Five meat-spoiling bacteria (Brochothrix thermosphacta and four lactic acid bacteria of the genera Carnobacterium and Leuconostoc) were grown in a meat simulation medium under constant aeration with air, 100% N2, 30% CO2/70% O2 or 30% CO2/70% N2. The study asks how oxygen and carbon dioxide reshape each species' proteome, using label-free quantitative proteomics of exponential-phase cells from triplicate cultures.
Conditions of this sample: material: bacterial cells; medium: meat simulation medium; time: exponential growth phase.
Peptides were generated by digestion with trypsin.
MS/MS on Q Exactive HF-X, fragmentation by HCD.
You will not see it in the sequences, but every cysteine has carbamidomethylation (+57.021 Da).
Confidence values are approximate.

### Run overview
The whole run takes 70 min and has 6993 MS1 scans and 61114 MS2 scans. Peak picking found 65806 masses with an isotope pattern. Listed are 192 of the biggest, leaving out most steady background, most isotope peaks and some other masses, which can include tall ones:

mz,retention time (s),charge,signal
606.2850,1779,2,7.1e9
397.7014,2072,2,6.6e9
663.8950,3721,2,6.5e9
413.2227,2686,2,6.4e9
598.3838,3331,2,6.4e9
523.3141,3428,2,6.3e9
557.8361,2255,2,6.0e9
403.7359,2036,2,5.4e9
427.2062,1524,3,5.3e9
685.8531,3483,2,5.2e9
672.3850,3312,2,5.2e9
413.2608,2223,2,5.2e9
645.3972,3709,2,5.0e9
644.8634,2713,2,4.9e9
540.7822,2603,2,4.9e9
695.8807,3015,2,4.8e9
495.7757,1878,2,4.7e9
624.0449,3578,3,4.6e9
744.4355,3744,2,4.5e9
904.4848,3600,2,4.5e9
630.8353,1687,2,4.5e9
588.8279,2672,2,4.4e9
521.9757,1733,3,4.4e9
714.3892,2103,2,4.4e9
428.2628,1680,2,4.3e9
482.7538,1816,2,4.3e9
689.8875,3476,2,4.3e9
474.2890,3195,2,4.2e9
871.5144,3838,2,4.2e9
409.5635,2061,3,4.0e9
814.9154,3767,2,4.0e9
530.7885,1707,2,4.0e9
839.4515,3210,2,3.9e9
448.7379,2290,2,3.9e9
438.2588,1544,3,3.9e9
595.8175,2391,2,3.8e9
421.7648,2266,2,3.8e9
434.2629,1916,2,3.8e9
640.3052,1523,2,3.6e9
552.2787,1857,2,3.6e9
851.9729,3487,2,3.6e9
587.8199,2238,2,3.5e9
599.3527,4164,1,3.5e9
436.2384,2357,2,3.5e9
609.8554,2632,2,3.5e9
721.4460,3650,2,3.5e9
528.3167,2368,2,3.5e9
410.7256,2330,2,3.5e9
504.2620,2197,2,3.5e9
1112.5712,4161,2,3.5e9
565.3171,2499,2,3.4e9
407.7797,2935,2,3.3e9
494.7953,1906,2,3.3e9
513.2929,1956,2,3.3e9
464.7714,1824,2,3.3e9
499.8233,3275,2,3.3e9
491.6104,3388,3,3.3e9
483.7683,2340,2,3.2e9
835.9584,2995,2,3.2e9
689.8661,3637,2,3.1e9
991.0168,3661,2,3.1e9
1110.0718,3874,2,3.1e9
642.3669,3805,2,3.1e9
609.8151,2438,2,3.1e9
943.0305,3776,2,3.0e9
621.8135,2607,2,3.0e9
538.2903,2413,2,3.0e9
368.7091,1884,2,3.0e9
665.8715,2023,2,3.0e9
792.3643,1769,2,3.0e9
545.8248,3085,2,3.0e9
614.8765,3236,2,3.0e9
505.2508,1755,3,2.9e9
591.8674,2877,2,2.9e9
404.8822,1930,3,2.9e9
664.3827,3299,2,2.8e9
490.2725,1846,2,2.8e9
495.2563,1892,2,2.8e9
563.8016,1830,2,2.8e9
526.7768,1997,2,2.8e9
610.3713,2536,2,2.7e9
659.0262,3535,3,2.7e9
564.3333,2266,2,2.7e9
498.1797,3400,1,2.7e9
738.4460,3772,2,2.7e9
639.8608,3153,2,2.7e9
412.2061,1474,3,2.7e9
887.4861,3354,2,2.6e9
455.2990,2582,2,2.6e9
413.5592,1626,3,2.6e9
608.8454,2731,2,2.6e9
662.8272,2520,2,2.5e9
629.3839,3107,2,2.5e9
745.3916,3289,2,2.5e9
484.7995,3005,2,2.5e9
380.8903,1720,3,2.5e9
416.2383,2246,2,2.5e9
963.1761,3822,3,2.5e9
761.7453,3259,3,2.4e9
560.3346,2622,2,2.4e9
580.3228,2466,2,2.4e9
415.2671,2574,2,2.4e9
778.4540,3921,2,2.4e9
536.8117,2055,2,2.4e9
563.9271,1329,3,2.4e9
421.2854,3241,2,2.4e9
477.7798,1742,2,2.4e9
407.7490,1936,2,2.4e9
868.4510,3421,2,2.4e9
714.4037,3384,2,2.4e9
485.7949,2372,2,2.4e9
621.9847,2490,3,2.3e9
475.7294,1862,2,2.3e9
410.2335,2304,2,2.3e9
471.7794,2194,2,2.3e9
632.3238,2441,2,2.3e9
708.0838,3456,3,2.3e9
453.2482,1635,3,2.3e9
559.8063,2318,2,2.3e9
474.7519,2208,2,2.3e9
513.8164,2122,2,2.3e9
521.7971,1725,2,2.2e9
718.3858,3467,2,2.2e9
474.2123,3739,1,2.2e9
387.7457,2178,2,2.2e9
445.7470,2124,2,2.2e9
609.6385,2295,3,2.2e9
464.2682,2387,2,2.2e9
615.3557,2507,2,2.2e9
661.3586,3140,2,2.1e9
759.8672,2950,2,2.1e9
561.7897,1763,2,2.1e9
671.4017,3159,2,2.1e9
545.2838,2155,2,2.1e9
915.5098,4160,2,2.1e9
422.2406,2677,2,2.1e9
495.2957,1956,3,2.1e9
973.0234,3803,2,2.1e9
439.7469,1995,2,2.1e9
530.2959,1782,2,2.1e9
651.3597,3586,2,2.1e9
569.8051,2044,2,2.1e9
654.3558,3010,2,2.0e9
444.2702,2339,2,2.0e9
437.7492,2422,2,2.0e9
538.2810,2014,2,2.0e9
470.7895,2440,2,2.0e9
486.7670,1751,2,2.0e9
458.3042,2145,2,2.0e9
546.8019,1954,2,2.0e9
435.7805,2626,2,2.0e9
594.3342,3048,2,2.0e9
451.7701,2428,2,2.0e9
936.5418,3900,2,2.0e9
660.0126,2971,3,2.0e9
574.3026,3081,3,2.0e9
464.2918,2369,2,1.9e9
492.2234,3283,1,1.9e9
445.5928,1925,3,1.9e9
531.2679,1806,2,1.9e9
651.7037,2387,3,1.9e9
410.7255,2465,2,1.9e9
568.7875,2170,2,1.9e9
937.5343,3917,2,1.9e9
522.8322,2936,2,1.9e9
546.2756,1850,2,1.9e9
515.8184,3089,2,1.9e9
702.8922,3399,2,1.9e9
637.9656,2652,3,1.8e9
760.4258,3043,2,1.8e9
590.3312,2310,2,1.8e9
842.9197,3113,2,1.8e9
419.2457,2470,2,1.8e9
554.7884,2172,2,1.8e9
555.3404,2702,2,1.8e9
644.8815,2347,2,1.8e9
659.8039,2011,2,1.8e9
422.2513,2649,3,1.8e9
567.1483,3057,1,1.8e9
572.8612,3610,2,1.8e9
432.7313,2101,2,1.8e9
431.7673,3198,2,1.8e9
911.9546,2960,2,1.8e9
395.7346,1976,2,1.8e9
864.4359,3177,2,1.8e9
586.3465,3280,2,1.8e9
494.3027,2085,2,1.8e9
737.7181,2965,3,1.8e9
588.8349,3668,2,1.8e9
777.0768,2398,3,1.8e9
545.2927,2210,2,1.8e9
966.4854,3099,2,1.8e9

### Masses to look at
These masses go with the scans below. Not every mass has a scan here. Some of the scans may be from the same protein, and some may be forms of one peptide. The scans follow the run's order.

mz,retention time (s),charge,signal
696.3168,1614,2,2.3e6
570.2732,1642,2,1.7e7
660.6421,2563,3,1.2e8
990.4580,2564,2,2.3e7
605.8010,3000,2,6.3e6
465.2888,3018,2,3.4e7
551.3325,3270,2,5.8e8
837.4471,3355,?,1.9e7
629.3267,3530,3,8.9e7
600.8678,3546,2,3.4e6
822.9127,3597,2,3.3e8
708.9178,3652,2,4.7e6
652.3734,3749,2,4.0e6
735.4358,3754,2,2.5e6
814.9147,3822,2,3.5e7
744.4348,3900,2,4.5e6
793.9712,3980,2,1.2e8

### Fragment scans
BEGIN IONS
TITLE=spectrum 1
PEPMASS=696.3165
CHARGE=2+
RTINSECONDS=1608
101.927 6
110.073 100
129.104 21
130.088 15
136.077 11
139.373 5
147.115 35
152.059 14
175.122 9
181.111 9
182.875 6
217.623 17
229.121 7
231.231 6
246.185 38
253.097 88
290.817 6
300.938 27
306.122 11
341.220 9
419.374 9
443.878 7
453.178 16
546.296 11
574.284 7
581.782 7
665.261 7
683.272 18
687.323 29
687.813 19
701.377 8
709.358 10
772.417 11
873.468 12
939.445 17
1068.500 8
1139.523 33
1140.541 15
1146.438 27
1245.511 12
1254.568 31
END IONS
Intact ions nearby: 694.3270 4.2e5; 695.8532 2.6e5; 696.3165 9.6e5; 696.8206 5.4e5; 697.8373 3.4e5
Proposed peptide: HDAETEYGQDVK (0.99)
From: Ornithine carbamoyltransferase (argF, A0AAW8R9Z6)
What each peak is: {"immonium H": 110.07, "y(1)-H2O": 129.10, "y(1)-NH3": 130.09, "immonium Y": 136.08, "y(1)": 147.12, "y(2)": 246.19, "b(2)": 253.10, "b(3)-H2O": 306.12, "b(4)": 453.18, "y(5)": 546.30, "b(6)-H2O": 665.26, "b(6)": 683.27, "y(6)": 709.36, "y(8)": 939.45, "y(9)": 1068.50, "y(10)": 1139.52, "b(10)": 1146.44, "b(11)": 1245.51, "y(11)": 1254.57}

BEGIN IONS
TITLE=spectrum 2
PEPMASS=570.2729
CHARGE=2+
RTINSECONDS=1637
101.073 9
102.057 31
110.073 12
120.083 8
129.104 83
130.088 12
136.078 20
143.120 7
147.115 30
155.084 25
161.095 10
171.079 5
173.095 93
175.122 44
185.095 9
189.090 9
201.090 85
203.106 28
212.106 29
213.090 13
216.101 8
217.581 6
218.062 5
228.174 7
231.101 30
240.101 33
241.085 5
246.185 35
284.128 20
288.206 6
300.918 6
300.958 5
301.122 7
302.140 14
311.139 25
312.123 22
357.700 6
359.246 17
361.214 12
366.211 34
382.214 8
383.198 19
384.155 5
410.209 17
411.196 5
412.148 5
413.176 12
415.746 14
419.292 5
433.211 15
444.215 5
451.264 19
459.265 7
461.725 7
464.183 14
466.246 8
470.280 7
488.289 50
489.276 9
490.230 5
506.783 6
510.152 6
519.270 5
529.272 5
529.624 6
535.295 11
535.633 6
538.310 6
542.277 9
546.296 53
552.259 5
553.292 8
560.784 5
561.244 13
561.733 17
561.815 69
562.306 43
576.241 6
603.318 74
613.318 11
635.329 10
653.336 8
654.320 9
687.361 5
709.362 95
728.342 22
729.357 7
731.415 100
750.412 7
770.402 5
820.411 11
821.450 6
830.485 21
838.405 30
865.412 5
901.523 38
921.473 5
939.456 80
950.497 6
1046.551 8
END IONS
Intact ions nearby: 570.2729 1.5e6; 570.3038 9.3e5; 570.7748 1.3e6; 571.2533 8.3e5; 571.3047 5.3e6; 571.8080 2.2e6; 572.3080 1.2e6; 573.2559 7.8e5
Compared with scan 1, the neutral mass is about 252.09 Da lighter. Shared peaks include that scan's y(1), y(2), y(5), y(6) and y(8). Moved by the same mass: scan 1's b(4) to 201.09 (b(2) here).
Proposed peptide: AETEYGQDVK (0.99)
From: Ornithine carbamoyltransferase (argF, A0AAW8R9Z6)
What each peak is: {"immonium Q": 101.07, "immonium E": 102.06, "y(1)-H2O": 129.10, "y(1)-NH3": 130.09, "immonium Y": 136.08, "y(1)": 147.12, "a(2)": 173.10, "b(2)": 201.09, "y(2)-H2O": 228.17, "y(2)": 246.19, "b(3)-H2O": 284.13, "internal GQD": 301.12, "b(3)": 302.14, "y(3)": 361.21, "y(7)-NH3 2+": 411.20, "b(4)-H2O": 413.18, "internal YGQD": 464.18, "y(4)": 489.28, "y(5)-NH3": 529.27, "y(5)": 546.30, "b(5)-H2O": 576.24, "y(6)": 709.36, "y(7)": 838.41, "y(8)": 939.46}

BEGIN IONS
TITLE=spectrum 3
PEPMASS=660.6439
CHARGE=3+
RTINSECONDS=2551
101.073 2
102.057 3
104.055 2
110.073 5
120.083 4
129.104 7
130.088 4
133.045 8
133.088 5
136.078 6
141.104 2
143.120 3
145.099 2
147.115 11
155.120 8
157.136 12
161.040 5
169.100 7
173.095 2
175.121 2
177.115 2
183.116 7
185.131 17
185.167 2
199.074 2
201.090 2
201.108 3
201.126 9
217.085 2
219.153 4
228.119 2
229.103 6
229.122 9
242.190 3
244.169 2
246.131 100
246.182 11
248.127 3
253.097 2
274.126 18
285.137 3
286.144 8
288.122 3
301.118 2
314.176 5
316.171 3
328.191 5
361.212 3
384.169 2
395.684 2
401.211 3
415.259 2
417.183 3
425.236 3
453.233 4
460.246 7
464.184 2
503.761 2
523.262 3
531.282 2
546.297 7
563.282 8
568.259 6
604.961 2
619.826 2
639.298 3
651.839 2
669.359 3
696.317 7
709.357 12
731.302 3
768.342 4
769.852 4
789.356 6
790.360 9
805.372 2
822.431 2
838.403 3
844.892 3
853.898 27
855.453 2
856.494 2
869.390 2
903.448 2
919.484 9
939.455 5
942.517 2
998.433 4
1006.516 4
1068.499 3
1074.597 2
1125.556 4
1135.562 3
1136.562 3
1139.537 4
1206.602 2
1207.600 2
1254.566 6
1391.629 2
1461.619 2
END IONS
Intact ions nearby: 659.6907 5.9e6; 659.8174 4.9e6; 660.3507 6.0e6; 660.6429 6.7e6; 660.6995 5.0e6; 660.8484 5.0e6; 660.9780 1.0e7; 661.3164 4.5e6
Against scan 1, the neutral mass is about 588.29 Da heavier. The peaks in common include scan 1's y(1), y(2), y(5), y(6), y(8), y(9), y(10) and y(11).
Proposed peptide: CLPAFHDAETEYGQDVK (0.99)
From: Ornithine carbamoyltransferase (argF, A0AAW8R9Z6)
What each peak is: {"immonium Q": 101.07, "immonium E": 102.06, "immonium H": 110.07, "immonium F": 120.08, "y(1)-H2O": 129.10, "y(1)-NH3": 130.09, "a(1)": 133.05, "immonium Y": 136.08, "internal PA-CO": 141.10, "y(1)": 147.12, "internal PA": 169.10, "internal AE-CO": 173.10, "internal AE": 201.09, "a(2)": 246.13, "y(2)": 246.18, "internal HD": 253.10, "b(2)": 274.13, "internal FH": 285.14, "internal GQD": 301.12, "internal PAF": 316.17, "y(3)": 361.21, "internal PAFH": 453.23, "internal YGQD": 464.18, "y(5)": 546.30, "internal PAFHD": 568.26, "internal PAFHDA": 639.30, "y(12) 2+": 696.32, "y(6)": 709.36, "y(13) 2+": 769.85, "y(14) 2+": 805.37, "y(7)": 838.40, "y(15)-H2O 2+": 844.89, "y(15) 2+": 853.90, "y(8)": 939.46, "y(9)": 1068.50, "y(10)": 1139.54, "y(11)": 1254.57, "y(12)": 1391.63}

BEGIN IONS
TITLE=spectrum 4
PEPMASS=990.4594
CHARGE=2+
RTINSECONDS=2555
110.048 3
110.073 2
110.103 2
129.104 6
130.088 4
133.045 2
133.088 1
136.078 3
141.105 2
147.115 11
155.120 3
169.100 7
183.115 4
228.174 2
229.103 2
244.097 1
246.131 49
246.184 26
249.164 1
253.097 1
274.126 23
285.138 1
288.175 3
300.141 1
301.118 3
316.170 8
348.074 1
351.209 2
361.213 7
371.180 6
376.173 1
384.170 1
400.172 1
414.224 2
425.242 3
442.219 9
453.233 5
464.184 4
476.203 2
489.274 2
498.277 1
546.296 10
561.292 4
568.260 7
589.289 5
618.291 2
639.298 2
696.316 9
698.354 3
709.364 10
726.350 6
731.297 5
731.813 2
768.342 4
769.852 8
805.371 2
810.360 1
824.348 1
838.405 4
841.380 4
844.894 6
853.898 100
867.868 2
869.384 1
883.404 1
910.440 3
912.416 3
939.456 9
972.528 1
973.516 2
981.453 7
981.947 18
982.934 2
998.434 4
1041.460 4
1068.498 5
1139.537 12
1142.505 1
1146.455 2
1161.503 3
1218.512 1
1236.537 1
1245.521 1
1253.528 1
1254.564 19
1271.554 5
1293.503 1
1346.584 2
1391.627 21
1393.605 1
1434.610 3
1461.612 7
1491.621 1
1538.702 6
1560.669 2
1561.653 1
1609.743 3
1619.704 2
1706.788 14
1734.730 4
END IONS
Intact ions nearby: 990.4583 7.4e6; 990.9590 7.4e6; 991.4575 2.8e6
Same neutral mass as scan 3, in a different charge state and at about the same time. The peaks in common include that scan's y(9), y(10), y(11), y(12), y(12) 2+, y(13) 2+, y(14) 2+ and y(15) 2+.
Proposed peptide: CLPAFHDAETEYGQDVK (0.99)
From: Ornithine carbamoyltransferase (argF, A0AAW8R9Z6)
What each peak is: {"immonium H": 110.07, "y(1)-H2O": 129.10, "y(1)-NH3": 130.09, "a(1)": 133.05, "immonium Y": 136.08, "internal PA-CO": 141.11, "y(1)": 147.12, "internal PA": 169.10, "y(2)-H2O": 228.17, "internal QD": 244.10, "a(2)": 246.13, "y(2)": 246.18, "internal HD": 253.10, "b(2)": 274.13, "internal FH": 285.14, "internal GQD": 301.12, "internal PAF": 316.17, "y(3)": 361.21, "b(3)": 371.18, "a(4)": 414.22, "b(4)": 442.22, "internal PAFH": 453.23, "internal YGQD": 464.18, "y(4)": 489.27, "y(5)": 546.30, "a(5)": 561.29, "internal PAFHD": 568.26, "b(5)": 589.29, "internal PAFHDA": 639.30, "y(12) 2+": 696.32, "a(6)": 698.35, "y(6)": 709.36, "b(6)": 726.35, "y(13) 2+": 769.85, "y(14) 2+": 805.37, "b(14) 2+": 810.36, "y(7)": 838.41, "b(7)": 841.38, "y(15)-H2O 2+": 844.89, "y(15) 2+": 853.90, "b(15) 2+": 867.87, "y(16) 2+": 910.44, "b(8)": 912.42, "y(8)": 939.46, "precursor-H2O 2+": 981.45, "precursor-NH3 2+": 981.95, "b(9)": 1041.46, "y(9)": 1068.50, "y(10)": 1139.54, "b(10)": 1142.51, "y(11)": 1254.56, "b(11)": 1271.55, "y(12)": 1391.63, "b(12)": 1434.61, "y(13)": 1538.70, "y(14)": 1609.74, "b(14)": 1619.70, "y(15)": 1706.79, "b(15)": 1734.73}

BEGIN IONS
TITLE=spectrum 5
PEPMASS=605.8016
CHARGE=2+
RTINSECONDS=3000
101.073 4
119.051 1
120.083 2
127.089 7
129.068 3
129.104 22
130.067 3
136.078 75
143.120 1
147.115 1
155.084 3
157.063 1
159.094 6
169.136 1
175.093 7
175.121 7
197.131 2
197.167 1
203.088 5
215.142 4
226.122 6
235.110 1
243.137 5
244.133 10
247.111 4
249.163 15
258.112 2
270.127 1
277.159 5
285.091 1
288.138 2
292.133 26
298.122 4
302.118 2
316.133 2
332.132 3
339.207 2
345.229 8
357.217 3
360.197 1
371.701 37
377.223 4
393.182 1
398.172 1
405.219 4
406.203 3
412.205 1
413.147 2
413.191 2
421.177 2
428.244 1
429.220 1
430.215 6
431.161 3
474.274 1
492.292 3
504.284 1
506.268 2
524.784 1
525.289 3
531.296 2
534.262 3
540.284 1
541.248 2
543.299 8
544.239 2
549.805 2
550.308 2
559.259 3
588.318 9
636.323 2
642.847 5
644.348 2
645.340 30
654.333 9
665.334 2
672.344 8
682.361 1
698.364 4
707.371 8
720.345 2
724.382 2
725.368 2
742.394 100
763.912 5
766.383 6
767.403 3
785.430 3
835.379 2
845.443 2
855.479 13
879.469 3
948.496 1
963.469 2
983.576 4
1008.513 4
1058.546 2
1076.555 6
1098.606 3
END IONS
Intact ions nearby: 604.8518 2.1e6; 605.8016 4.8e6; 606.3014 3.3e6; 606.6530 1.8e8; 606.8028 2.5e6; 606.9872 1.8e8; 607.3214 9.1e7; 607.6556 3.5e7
Proposed peptide: AMEITDEVFR (0.75)
From: Ornithine carbamoyltransferase (argF, A0AAW8R9Z6), if the peptide is right
What each peak is: {"immonium F": 120.08, "a(2)": 175.09, "y(1)": 175.12, "b(2)": 203.09, "b(3)": 332.13, "y(4)": 550.31, "y(5)": 665.33, "y(6)": 766.38, "y(7)": 879.47, "y(8)": 1008.51}

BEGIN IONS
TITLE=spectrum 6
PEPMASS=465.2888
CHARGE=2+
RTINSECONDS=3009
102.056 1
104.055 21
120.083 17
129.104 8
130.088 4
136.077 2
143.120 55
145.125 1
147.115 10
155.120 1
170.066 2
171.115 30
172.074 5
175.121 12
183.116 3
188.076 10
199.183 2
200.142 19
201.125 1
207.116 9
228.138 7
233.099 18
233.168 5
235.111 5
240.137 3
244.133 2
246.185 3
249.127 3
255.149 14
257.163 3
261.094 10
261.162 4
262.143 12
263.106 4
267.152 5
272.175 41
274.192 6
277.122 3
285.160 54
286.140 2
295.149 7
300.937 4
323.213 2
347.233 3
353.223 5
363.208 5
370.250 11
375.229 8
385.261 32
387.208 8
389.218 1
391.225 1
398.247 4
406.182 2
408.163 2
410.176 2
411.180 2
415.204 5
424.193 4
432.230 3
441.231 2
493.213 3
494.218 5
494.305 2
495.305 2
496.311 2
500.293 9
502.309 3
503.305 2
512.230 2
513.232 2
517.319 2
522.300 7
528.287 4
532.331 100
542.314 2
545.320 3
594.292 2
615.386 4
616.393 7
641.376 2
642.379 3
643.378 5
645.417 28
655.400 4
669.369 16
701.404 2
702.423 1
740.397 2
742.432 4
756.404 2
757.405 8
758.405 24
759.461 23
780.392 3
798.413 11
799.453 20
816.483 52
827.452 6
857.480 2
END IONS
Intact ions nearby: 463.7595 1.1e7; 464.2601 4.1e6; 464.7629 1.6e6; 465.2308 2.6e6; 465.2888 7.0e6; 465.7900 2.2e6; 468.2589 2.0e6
Proposed peptide: LGNLFIPR (0.99)
From: Ornithine carbamoyltransferase (argF, A0AAW8R9Z6)
What each peak is: {"immonium F": 120.08, "a(2)": 143.12, "b(2)": 171.12, "internal GN": 172.07, "y(1)": 175.12, "internal NL-CO": 200.14, "internal NL": 228.14, "internal LF-CO": 233.17, "y(2)-NH3": 255.15, "a(3)": 257.16, "internal LF": 261.16, "b(3)-H2O": 267.15, "y(2)": 272.18, "b(3)": 285.16, "y(5) 2+": 323.21, "a(4)": 370.25, "y(3)": 385.26, "b(4)": 398.25, "internal GNLF": 432.23, "a(5)": 517.32, "b(5)-NH3": 528.29, "y(4)": 532.33, "b(5)": 545.32, "b(6)-NH3": 641.38, "y(5)": 645.42, "y(6)-NH3": 742.43, "y(6)": 759.46, "y(7)-NH3": 799.45, "y(7)": 816.48}

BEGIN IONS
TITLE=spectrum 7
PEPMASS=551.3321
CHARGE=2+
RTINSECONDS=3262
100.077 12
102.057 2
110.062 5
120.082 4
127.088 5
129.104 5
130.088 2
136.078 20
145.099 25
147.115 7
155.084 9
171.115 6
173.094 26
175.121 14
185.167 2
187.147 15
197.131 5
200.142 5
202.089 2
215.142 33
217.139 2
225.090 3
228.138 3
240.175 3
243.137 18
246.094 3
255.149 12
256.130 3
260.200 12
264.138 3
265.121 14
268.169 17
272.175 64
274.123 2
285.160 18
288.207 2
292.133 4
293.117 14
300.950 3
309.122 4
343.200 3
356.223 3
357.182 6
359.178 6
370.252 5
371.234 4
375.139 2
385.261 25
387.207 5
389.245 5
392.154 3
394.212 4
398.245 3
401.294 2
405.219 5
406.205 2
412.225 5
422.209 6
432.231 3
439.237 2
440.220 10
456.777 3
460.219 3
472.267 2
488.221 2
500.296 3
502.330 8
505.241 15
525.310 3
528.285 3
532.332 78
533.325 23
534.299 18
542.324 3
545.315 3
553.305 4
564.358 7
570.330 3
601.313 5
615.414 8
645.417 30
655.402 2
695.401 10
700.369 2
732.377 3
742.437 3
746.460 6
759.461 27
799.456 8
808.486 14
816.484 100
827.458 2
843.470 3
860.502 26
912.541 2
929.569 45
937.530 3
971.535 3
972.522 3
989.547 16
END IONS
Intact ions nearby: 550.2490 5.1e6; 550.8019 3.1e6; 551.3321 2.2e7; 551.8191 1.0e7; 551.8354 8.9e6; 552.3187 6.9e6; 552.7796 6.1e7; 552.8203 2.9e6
Against scan 6, the neutral mass is about 172.09 Da heavier. Shared peaks include that scan's y(1), y(2), y(3), y(4), y(5), y(6) and y(7). Shifted by that mass: that scan's b(2) to 343.20 (b(4) here), b(4) to 570.33 (b(6) here).
Proposed peptide: ATLGNLFIPR (0.99)
From: Ornithine carbamoyltransferase (argF, A0AAW8R9Z6)
What each peak is: {"immonium F": 120.08, "a(2)": 145.10, "b(2)-H2O": 155.08, "internal LG": 171.12, "b(2)": 173.09, "y(1)": 175.12, "internal TL-CO": 187.15, "internal TL-H2O": 197.13, "internal NL-CO": 200.14, "internal TL": 215.14, "internal NL": 228.14, "y(2)-NH3": 255.15, "b(3)-H2O": 268.17, "y(2)": 272.18, "internal LGN": 285.16, "b(4)": 343.20, "y(3)": 385.26, "internal LGNL": 398.25, "internal GNLF": 432.23, "b(5)-H2O": 439.24, "b(5)-NH3": 440.22, "y(8)-NH3 2+": 456.78, "y(4)": 532.33, "precursor-H2O 2+": 542.32, "b(6)-NH3": 553.31, "b(6)": 570.33, "y(5)": 645.42, "b(7)-NH3": 700.37, "y(6)-NH3": 742.44, "y(6)": 759.46, "y(7)-NH3": 799.46, "y(7)": 816.48, "y(8)-NH3": 912.54, "y(8)": 929.57}

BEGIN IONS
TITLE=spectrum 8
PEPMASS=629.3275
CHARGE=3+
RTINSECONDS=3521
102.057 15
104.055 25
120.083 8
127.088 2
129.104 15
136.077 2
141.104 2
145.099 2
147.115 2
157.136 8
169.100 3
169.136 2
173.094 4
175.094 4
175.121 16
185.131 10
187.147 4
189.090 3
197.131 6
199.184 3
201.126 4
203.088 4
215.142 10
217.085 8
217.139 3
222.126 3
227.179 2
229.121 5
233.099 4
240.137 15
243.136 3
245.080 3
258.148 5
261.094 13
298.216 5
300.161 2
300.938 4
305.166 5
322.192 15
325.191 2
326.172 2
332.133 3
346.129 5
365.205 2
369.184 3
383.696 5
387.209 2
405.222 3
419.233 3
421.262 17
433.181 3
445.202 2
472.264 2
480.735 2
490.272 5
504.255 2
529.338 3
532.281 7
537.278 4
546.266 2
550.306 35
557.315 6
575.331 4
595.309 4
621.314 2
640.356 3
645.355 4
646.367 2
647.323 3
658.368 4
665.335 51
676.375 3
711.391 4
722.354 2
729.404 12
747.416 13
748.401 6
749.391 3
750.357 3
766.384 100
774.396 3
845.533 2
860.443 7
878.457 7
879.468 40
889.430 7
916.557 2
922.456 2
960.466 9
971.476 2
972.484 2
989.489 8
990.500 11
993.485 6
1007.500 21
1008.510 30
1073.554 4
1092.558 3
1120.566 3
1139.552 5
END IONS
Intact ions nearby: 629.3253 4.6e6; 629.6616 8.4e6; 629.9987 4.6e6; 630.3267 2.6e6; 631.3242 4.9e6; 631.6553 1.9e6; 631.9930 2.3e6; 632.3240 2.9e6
Proposed peptide: EKFGITAMEITDEVFR (0.99)
From: Ornithine carbamoyltransferase (argF, A0AAW8R9Z6)
What each peak is: {"a(1)": 102.06, "immonium M": 104.06, "immonium F": 120.08, "internal TA-CO": 145.10, "internal TA": 173.09, "internal AM-CO": 175.09, "y(1)": 175.12, "internal IT-CO": 187.15, "internal TD-CO": 189.09, "internal IT-H2O": 197.13, "internal EV-CO": 201.13, "internal AM": 203.09, "internal IT": 215.14, "internal TD": 217.09, "internal EV": 229.12, "internal ME-CO": 233.10, "b(2)-H2O": 240.14, "internal EI": 243.14, "internal DE": 245.08, "b(2)": 258.15, "internal ME": 261.09, "y(2)-NH3": 305.17, "y(2)": 322.19, "internal AME": 332.13, "internal TDE": 346.13, "b(7)-H2O 2+": 365.21, "y(6) 2+": 383.70, "b(3)-H2O": 387.21, "b(3)": 405.22, "internal FGIT": 419.23, "y(3)": 421.26, "internal TAME": 433.18, "internal TDEV": 445.20, "b(9) 2+": 504.26, "y(4)": 550.31, "b(5)-H2O": 557.32, "b(5)": 575.33, "y(5)-H2O": 647.32, "b(6)-H2O": 658.37, "y(5)": 665.34, "b(6)": 676.38, "b(7)-H2O": 729.40, "b(7)": 747.42, "y(6)": 766.38, "b(8)-H2O": 860.44, "b(8)": 878.46, "y(7)": 879.47, "b(9)-H2O": 989.49, "y(8)-H2O": 990.50, "b(9)": 1007.50, "y(8)": 1008.51, "y(9)": 1139.55}

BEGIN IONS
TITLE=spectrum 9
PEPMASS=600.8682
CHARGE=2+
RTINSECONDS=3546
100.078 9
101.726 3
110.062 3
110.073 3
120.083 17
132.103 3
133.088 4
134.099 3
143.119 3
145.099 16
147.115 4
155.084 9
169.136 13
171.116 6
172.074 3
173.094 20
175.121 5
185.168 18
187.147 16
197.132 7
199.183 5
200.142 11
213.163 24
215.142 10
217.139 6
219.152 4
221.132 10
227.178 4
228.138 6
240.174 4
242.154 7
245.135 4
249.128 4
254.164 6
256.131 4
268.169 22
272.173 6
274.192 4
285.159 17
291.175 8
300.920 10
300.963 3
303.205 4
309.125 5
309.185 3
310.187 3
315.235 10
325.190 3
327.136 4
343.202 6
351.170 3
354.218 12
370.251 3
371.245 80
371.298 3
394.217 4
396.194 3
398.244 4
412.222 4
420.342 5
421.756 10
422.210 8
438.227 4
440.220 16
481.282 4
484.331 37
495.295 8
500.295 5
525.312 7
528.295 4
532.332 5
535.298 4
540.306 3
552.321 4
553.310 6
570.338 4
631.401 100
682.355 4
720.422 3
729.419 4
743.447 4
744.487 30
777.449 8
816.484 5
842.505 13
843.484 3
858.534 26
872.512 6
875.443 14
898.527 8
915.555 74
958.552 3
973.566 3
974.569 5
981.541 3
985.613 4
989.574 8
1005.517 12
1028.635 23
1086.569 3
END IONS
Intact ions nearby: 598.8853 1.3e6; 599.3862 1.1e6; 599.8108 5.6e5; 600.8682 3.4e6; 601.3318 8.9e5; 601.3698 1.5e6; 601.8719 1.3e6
Against scan 7, the neutral mass is about 99.07 Da heavier. Recurring here: scan 7's b(2), b(4) and b(6). Shifted by that mass: scan 7's y(1) to 274.19 (y(2) here), y(2) to 371.25 (y(3) here), y(3) to 484.33 (y(4) here), y(4) to 631.40 (y(5) here), y(5) to 744.49 (y(6) here).
Proposed peptide: ATLGNLFIPRV (0.99)
From: Ornithine carbamoyltransferase (argF, A0AAW8R9Z6)
What each peak is: {"y(1)-H2O": 100.08, "immonium F": 120.08, "internal LG-CO": 143.12, "a(2)": 145.10, "b(2)-H2O": 155.08, "internal LG": 171.12, "internal GN": 172.07, "b(2)": 173.09, "internal TL-CO": 187.15, "internal TL-H2O": 197.13, "internal NL-CO": 200.14, "internal TL": 215.14, "internal NL": 228.14, "internal PR": 254.16, "b(3)-H2O": 268.17, "y(2)": 274.19, "internal LGN": 285.16, "b(4)-H2O": 325.19, "b(4)": 343.20, "y(3)-NH3": 354.22, "y(3)": 371.25, "internal LGNL": 398.24, "b(5)-NH3": 440.22, "y(4)": 484.33, "b(6)-H2O": 552.32, "b(6)-NH3": 553.31, "b(6)": 570.34, "y(5)": 631.40, "y(6)": 744.49, "y(7)": 858.53, "y(8)-NH3": 898.53, "y(8)": 915.56, "y(9)": 1028.64}

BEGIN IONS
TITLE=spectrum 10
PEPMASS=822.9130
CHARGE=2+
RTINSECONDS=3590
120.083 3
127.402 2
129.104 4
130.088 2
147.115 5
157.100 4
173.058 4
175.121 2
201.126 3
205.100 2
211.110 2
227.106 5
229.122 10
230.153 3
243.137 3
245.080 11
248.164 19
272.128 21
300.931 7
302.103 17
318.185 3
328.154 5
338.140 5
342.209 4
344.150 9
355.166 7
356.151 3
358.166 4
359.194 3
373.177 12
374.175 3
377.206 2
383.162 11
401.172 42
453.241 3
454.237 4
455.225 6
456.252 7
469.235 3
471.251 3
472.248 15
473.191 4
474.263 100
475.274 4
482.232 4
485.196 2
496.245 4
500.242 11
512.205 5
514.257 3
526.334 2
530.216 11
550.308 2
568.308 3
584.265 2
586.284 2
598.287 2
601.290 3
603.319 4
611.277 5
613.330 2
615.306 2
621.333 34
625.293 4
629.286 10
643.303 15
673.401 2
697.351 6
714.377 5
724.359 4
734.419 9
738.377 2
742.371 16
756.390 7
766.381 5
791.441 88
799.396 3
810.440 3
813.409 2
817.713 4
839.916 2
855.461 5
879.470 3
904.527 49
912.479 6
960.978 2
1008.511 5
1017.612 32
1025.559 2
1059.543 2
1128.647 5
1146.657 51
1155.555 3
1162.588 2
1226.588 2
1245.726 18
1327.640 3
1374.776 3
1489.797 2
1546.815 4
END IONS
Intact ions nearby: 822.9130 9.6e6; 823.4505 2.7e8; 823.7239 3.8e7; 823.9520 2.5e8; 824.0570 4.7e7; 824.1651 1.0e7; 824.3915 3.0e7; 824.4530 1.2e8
Against scan 8, the neutral mass is about 241.15 Da lighter. Shared peaks include scan 8's y(1), y(4), y(6), y(7) and y(8).
Proposed peptide: FGITAM(ox)EITDEVFR (0.90)
From: Ornithine carbamoyltransferase (argF, A0AAW8R9Z6)
What each peak is: {"immonium F": 120.08, "y(1)": 175.12, "b(2)": 205.10, "b(3)": 318.19, "y(8)-NH3 2+": 496.25, "y(4)": 550.31, "y(6)": 766.38, "y(7)": 879.47, "y(8)": 1008.51, "y(9)": 1155.56, "y(10)-CH4SO": 1162.59, "y(10)": 1226.59, "y(11)": 1327.64}
Apparently also in the isolation window: VGDEVELIGLFPETK [z=2] - y(1) 147.12, b(2) 157.10, y(2) 248.16, b(3) 272.13, y(3) 377.21, b(4) 401.17, y(4) 474.26, b(5) 500.24, y(5) 621.33, b(6) 629.29, y(6) 734.42, b(7) 742.37, y(7) 791.44, b(8) 855.46, y(8) 904.53, b(9) 912.48, y(9) 1017.61, b(10) 1025.56, y(10) 1146.66, y(11) 1245.73, y(12) 1374.78, y(13) 1489.80, y(14) 1546.82

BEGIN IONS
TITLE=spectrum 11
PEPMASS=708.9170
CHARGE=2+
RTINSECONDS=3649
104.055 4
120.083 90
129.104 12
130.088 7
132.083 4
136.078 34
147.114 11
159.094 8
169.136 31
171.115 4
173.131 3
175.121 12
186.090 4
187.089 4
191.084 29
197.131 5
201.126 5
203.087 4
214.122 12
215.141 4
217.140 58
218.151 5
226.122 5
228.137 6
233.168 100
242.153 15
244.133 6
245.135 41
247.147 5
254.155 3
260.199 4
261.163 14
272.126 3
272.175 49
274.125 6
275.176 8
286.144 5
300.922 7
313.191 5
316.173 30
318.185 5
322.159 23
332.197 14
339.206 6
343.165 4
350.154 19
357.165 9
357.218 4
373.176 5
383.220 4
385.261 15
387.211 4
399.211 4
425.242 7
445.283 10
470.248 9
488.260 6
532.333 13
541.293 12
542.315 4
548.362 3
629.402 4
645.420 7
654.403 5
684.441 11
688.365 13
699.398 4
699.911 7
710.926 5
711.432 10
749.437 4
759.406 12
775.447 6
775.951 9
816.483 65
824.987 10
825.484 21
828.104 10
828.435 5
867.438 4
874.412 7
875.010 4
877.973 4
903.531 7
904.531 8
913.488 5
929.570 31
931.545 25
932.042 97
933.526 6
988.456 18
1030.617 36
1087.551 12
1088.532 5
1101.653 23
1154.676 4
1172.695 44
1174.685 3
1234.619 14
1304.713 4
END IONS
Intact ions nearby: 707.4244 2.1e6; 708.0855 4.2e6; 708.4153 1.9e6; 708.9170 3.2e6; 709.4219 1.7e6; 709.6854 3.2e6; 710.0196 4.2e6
Against scan 7, the neutral mass is about 315.17 Da heavier. Shared peaks include that scan's y(1), y(2), y(3), y(4), y(5), y(7) and y(8). Shifted by that mass: scan 7's b(2) to 488.26 (b(5) here).
Proposed peptide: IMAATLGNLFIPR (0.99)
From: Ornithine carbamoyltransferase (argF, A0AAW8R9Z6)
What each peak is: {"immonium M": 104.06, "immonium F": 120.08, "y(1)": 175.12, "a(2)": 217.14, "internal AAT-H2O": 226.12, "internal AAT": 244.13, "b(2)": 245.14, "y(2)": 272.18, "internal MAA": 274.13, "b(3)": 316.17, "internal AATL": 357.22, "y(3)": 385.26, "b(4)": 387.21, "b(5)-H2O": 470.25, "b(5)": 488.26, "y(4)": 532.33, "y(5)": 645.42, "precursor-H2O 2+": 699.91, "y(7)": 816.48, "y(8)": 929.57, "y(9)": 1030.62, "y(10)": 1101.65, "y(11)-H2O": 1154.68, "y(11)": 1172.70}

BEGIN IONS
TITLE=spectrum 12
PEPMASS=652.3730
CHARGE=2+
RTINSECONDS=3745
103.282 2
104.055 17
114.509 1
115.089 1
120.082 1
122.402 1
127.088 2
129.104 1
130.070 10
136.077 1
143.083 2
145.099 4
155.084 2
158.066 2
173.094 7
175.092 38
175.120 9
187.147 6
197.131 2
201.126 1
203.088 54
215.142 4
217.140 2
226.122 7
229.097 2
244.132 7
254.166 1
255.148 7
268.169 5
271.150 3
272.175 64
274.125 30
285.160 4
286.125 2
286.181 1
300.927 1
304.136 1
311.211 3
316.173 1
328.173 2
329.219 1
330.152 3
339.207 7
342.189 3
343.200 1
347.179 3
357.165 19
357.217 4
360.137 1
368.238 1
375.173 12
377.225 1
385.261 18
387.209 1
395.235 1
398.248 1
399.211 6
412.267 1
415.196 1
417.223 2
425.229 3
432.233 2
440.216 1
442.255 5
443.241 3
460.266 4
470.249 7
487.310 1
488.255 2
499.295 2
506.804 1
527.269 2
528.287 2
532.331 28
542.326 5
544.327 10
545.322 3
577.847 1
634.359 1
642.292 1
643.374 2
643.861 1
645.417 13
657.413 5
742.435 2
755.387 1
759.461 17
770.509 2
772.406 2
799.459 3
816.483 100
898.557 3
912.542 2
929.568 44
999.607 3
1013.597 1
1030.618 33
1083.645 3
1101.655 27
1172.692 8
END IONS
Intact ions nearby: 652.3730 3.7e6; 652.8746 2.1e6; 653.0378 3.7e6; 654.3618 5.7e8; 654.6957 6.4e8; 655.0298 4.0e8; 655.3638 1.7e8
Relative to scan 11, this peptide measures about 113.09 Da lighter. Recurring here: that scan's y(3), y(4), y(5), y(7), y(8), y(9), y(10) and y(11). Shifted by that mass: that scan's b(3) to 203.09 (b(2) here), b(4) to 274.13 (b(3) here), b(5) to 375.17 (b(4) here).
Proposed peptide: MAATLGNLFIPR (0.99)
From: Ornithine carbamoyltransferase (argF, A0AAW8R9Z6)
What each peak is: {"immonium M": 104.06, "internal AA-CO": 115.09, "immonium F": 120.08, "internal AA": 143.08, "internal AT-CO": 145.10, "internal AT-H2O": 155.08, "internal AT": 173.09, "a(2)": 175.09, "y(1)": 175.12, "internal TL-CO": 187.15, "internal TL-H2O": 197.13, "b(2)": 203.09, "internal TL": 215.14, "internal AAT-H2O": 226.12, "internal AAT": 244.13, "y(2)-H2O": 254.17, "y(2)-NH3": 255.15, "internal ATL-H2O": 268.17, "y(2)": 272.18, "b(3)": 274.13, "internal LGN": 285.16, "internal ATL": 286.18, "internal ATLG": 343.20, "a(4)": 347.18, "b(4)-H2O": 357.17, "internal AATL": 357.22, "y(3)-NH3": 368.24, "b(4)": 375.17, "y(3)": 385.26, "a(5)": 460.27, "b(5)-H2O": 470.25, "b(5)": 488.26, "y(9)-H2O 2+": 506.80, "b(6)-H2O": 527.27, "y(4)": 532.33, "y(10)-H2O 2+": 542.33, "y(11)-H2O 2+": 577.85, "precursor-NH3 2+": 643.86, "y(5)": 645.42, "y(6)-NH3": 742.44, "b(8)-NH3": 755.39, "y(6)": 759.46, "b(8)": 772.41, "y(7)-NH3": 799.46, "y(7)": 816.48, "y(8)-NH3": 912.54, "y(8)": 929.57, "y(9)-NH3": 1013.60, "y(9)": 1030.62, "y(10)-H2O": 1083.65, "y(10)": 1101.66, "y(11)": 1172.69}

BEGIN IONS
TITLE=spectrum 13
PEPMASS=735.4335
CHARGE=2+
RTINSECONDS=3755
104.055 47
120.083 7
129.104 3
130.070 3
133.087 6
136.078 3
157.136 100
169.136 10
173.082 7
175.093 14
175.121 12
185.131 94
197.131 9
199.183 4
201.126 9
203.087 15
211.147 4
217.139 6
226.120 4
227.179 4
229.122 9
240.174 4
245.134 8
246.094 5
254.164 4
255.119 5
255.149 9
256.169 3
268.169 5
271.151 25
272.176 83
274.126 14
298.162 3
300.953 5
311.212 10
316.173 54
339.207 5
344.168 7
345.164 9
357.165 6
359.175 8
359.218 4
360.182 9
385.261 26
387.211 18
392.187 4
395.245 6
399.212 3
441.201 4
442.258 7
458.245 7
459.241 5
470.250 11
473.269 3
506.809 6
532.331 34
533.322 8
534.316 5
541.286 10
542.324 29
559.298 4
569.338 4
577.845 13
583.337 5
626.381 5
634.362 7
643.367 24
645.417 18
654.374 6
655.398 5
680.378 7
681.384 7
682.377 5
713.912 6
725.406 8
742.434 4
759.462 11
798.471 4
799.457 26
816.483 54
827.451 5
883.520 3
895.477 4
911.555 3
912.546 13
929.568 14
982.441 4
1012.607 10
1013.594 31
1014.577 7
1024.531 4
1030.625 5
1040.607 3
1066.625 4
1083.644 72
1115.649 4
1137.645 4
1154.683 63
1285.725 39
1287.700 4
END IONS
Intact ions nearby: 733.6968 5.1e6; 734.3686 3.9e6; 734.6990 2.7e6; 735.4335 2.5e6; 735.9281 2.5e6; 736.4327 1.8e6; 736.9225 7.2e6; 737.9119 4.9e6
Compared with scan 11, this peptide measures about 53.03 Da heavier. Recurring here: scan 11's y(1), y(2), y(3), y(4), y(5), y(7) and y(8). Moved by the same mass: scan 11's b(5) to 541.29 (b(6) here), y(9) to 1083.64 (y(10) here), y(10) to 1154.68 (y(11) here).
Proposed peptide: AIMAAT(-h2o)LGNLFIPR (0.90)
From: Ornithine carbamoyltransferase (argF, A0AAW8R9Z6)
What each peak is: {"immonium M": 104.06, "immonium F": 120.08, "a(2)": 157.14, "internal T(-h2o)L-CO": 169.14, "internal MA-CO": 175.09, "y(1)": 175.12, "b(2)": 185.13, "internal T(-h2o)L": 197.13, "internal MA": 203.09, "internal IP": 211.15, "internal IM-CO": 217.14, "internal AAT(-h2o)": 226.12, "internal IM": 245.13, "y(2)-H2O": 254.16, "y(2)-NH3": 255.15, "internal AT(-h2o)L": 268.17, "y(2)": 272.18, "internal MAA": 274.13, "b(3)-H2O": 298.16, "b(3)": 316.17, "internal AAT(-h2o)L": 339.21, "internal MAAT(-h2o)": 357.17, "a(4)": 359.22, "y(3)": 385.26, "b(4)": 387.21, "b(5)": 458.25, "y(9) 2+": 506.81, "y(4)": 532.33, "y(10)-H2O 2+": 533.32, "b(6)": 541.29, "y(10) 2+": 542.32, "y(11) 2+": 577.85, "a(7)": 626.38, "y(12)-H2O 2+": 634.36, "y(12) 2+": 643.37, "y(5)": 645.42, "b(7)": 654.37, "y(6)-NH3": 742.43, "y(6)": 759.46, "y(7)-NH3": 799.46, "y(7)": 816.48, "y(8)-NH3": 912.55, "y(8)": 929.57, "y(9)": 1012.61, "y(10)-NH3": 1066.63, "y(10)": 1083.64, "y(11)": 1154.68, "y(12)": 1285.73}

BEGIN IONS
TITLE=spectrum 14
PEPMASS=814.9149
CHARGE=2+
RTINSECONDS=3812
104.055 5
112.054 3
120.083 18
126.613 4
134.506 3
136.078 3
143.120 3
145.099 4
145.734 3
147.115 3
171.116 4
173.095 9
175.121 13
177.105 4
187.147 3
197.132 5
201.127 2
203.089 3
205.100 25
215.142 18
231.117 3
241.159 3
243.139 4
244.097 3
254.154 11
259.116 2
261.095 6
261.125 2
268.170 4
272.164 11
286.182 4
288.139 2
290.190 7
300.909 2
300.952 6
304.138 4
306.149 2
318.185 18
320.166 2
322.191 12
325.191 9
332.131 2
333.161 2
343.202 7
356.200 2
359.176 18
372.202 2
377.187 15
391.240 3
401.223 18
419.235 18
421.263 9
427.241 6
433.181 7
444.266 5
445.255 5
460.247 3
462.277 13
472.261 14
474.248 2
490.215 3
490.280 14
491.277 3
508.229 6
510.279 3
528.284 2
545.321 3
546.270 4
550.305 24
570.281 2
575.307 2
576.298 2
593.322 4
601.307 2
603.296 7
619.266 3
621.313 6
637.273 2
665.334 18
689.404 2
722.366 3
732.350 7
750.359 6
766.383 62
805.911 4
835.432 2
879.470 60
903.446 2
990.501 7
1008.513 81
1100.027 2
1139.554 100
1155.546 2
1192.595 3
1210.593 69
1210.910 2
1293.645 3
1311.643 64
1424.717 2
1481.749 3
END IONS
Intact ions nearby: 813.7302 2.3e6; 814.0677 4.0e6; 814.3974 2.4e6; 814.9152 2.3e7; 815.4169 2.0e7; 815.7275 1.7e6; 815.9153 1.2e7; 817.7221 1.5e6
Against scan 10, the neutral mass is about 16.00 Da lighter. The peaks in common include that scan's b(2), b(3), y(1), y(4), y(6), y(7) and y(8). Shifted by that mass: scan 10's y(9) to 1139.55, y(10) to 1210.59, y(11) to 1311.64.
Proposed peptide: FGITAMEITDEVFR (0.99)
From: Ornithine carbamoyltransferase (argF, A0AAW8R9Z6)
What each peak is: {"immonium M": 104.06, "immonium F": 120.08, "internal GI-CO": 143.12, "internal TA-CO": 145.10, "internal GI": 171.12, "internal TA": 173.10, "y(1)": 175.12, "a(2)": 177.11, "internal IT-CO": 187.15, "internal IT-H2O": 197.13, "internal AM": 203.09, "b(2)": 205.10, "internal IT": 215.14, "internal EI": 243.14, "internal GIT-H2O": 254.15, "internal ME": 261.10, "internal ITA-H2O": 268.17, "internal GIT": 272.16, "internal ITA": 286.18, "a(3)": 290.19, "internal TAM": 304.14, "b(3)": 318.19, "y(2)": 322.19, "internal AME": 332.13, "internal GITA": 343.20, "a(4)": 391.24, "b(4)-H2O": 401.22, "b(4)": 419.24, "y(3)": 421.26, "internal TAME": 433.18, "b(5)-H2O": 472.26, "y(4)": 550.31, "y(9) 2+": 570.28, "a(6)": 593.32, "b(6)": 621.31, "y(5)": 665.33, "a(7)": 722.37, "b(7)-H2O": 732.35, "b(7)": 750.36, "y(6)": 766.38, "precursor-H2O 2+": 805.91, "y(7)": 879.47, "y(8)-H2O": 990.50, "y(8)": 1008.51, "y(9)": 1139.55, "y(10)": 1210.59, "y(11)": 1311.64, "y(12)": 1424.72, "y(13)": 1481.75}

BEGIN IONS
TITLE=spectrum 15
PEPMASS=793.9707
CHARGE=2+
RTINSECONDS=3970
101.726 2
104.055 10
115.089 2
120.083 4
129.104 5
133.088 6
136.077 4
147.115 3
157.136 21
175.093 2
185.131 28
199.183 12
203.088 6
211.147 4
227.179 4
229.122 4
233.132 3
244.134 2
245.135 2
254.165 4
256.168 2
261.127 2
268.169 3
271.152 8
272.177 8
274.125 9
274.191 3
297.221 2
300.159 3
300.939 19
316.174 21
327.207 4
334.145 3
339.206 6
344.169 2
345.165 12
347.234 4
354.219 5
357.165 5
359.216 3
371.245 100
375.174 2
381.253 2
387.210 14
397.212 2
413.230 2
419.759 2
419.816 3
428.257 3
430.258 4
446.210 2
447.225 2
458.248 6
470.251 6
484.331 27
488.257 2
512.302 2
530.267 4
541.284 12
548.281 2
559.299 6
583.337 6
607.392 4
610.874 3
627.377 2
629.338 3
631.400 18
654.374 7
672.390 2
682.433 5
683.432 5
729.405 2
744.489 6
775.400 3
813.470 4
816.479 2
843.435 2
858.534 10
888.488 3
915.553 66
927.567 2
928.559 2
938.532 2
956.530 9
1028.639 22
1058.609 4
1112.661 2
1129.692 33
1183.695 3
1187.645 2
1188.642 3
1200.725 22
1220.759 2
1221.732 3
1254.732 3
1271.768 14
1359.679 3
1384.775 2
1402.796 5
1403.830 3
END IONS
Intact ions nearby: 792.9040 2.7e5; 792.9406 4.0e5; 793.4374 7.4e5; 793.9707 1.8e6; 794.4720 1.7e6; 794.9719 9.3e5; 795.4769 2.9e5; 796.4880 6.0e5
Relative to scan 9, the neutral mass is about 386.20 Da heavier. Shared peaks include scan 9's y(2), y(3), y(4), y(5), y(6), y(7), y(8) and y(9). Moved by the same mass: scan 9's b(2) to 559.30 (b(6) here), b(4) to 729.41 (b(8) here), b(6) to 956.53 (b(10) here).
Proposed peptide: AIMAATLGNLFIPRV (0.99)
From: Ornithine carbamoyltransferase (argF, A0AAW8R9Z6)
What each peak is: {"immonium M": 104.06, "immonium F": 120.08, "a(2)": 157.14, "internal MA-CO": 175.09, "b(2)": 185.13, "internal MA": 203.09, "internal IP": 211.15, "internal AAT": 244.13, "internal IM": 245.14, "internal PR": 254.17, "internal MAA": 274.13, "y(2)": 274.19, "b(3)": 316.17, "y(3)-NH3": 354.22, "a(4)": 359.22, "y(3)": 371.25, "internal MAAT": 375.17, "b(4)": 387.21, "b(5)": 458.25, "y(4)": 484.33, "b(6)-H2O": 541.28, "b(6)": 559.30, "y(12)-H2O 2+": 627.38, "y(5)": 631.40, "b(7)-H2O": 654.37, "b(7)": 672.39, "b(8)": 729.41, "y(6)": 744.49, "y(7)": 858.53, "y(8)": 915.55, "b(10)-H2O": 938.53, "b(10)": 956.53, "y(9)": 1028.64, "y(10)-NH3": 1112.66, "y(10)": 1129.69, "y(11)-NH3": 1183.70, "y(11)": 1200.73, "y(12)-NH3": 1254.73, "y(12)": 1271.77, "y(13)": 1402.80}

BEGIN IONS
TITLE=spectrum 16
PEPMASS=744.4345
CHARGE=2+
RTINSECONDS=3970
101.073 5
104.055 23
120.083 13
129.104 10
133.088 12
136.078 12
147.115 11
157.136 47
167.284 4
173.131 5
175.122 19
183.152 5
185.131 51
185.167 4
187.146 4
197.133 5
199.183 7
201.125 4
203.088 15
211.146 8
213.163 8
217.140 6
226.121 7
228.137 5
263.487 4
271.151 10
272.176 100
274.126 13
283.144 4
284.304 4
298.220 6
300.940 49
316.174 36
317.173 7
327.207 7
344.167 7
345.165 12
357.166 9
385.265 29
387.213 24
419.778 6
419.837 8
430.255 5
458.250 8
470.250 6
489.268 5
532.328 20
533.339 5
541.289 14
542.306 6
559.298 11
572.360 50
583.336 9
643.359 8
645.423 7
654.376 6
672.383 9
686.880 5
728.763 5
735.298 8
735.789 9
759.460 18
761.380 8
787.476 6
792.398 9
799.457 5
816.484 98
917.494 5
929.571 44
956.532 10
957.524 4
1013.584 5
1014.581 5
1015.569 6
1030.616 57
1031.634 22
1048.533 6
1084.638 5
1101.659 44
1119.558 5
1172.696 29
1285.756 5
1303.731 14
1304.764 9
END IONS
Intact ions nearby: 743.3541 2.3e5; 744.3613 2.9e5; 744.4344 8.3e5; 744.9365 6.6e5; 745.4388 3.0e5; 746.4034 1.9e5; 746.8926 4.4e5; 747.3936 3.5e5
Compared with scan 13, this peptide measures about 18.00 Da heavier. The peaks in common include scan 13's y(1), y(2), y(3), y(4), y(5), y(6), y(7) and y(8). Moved by the same mass: that scan's b(6) to 559.30, b(7) to 672.38, y(9) to 1030.62, y(10) to 1101.66, y(11) to 1172.70.
Proposed peptide: AIMAATLGNLFIPR (0.99)
From: Ornithine carbamoyltransferase (argF, A0AAW8R9Z6)
What each peak is: {"immonium M": 104.06, "immonium F": 120.08, "a(2)": 157.14, "y(1)": 175.12, "internal IP-CO": 183.15, "b(2)": 185.13, "internal MA": 203.09, "internal IP": 211.15, "internal NL": 228.14, "y(2)": 272.18, "internal MAA": 274.13, "b(3)": 316.17, "y(3)": 385.27, "b(4)": 387.21, "a(5)": 430.26, "b(5)": 458.25, "y(4)": 532.33, "b(6)-H2O": 541.29, "b(6)": 559.30, "y(12)-H2O 2+": 643.36, "y(5)": 645.42, "b(7)-H2O": 654.38, "b(7)": 672.38, "y(6)": 759.46, "y(7)-NH3": 799.46, "y(7)": 816.48, "y(8)": 929.57, "b(10)": 956.53, "y(9)-NH3": 1013.58, "y(9)-NH3 iso1": 1014.58, "y(9)": 1030.62, "y(10)-NH3": 1084.64, "y(10)": 1101.66, "y(11)": 1172.70, "y(12)": 1303.73}

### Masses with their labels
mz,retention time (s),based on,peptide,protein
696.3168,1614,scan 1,HDAETEYGQDVK,argF
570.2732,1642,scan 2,AETEYGQDVK,argF
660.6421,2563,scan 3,CLPAFHDAETEYGQDVK,argF
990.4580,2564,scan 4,CLPAFHDAETEYGQDVK,argF
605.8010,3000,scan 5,AMEITDEVFR (uncertain),"argF, if the peptide is right"
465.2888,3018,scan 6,LGNLFIPR,argF
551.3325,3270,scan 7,ATLGNLFIPR,argF
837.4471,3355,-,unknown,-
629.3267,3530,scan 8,EKFGITAMEITDEVFR,argF
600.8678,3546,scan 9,ATLGNLFIPRV,argF
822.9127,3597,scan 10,FGITAM(ox)EITDEVFR,argF
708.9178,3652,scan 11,IMAATLGNLFIPR,argF
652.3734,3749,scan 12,MAATLGNLFIPR,argF
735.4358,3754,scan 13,AIMAAT(-h2o)LGNLFIPR,argF
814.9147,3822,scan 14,FGITAMEITDEVFR,argF
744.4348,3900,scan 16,AIMAATLGNLFIPR,argF
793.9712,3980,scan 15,AIMAATLGNLFIPRV,argF

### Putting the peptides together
- Scans 1, 2, 3, 4, 6, 7, 8, 9, 10, 11, 12, 13, 14, 15 and 16: 12 peptides of Ornithine carbamoyltransferase (argF, A0AAW8R9Z6). These scans cover residues 273-305 and 324-338 of its 338 residues. Scan 5 may belong here too.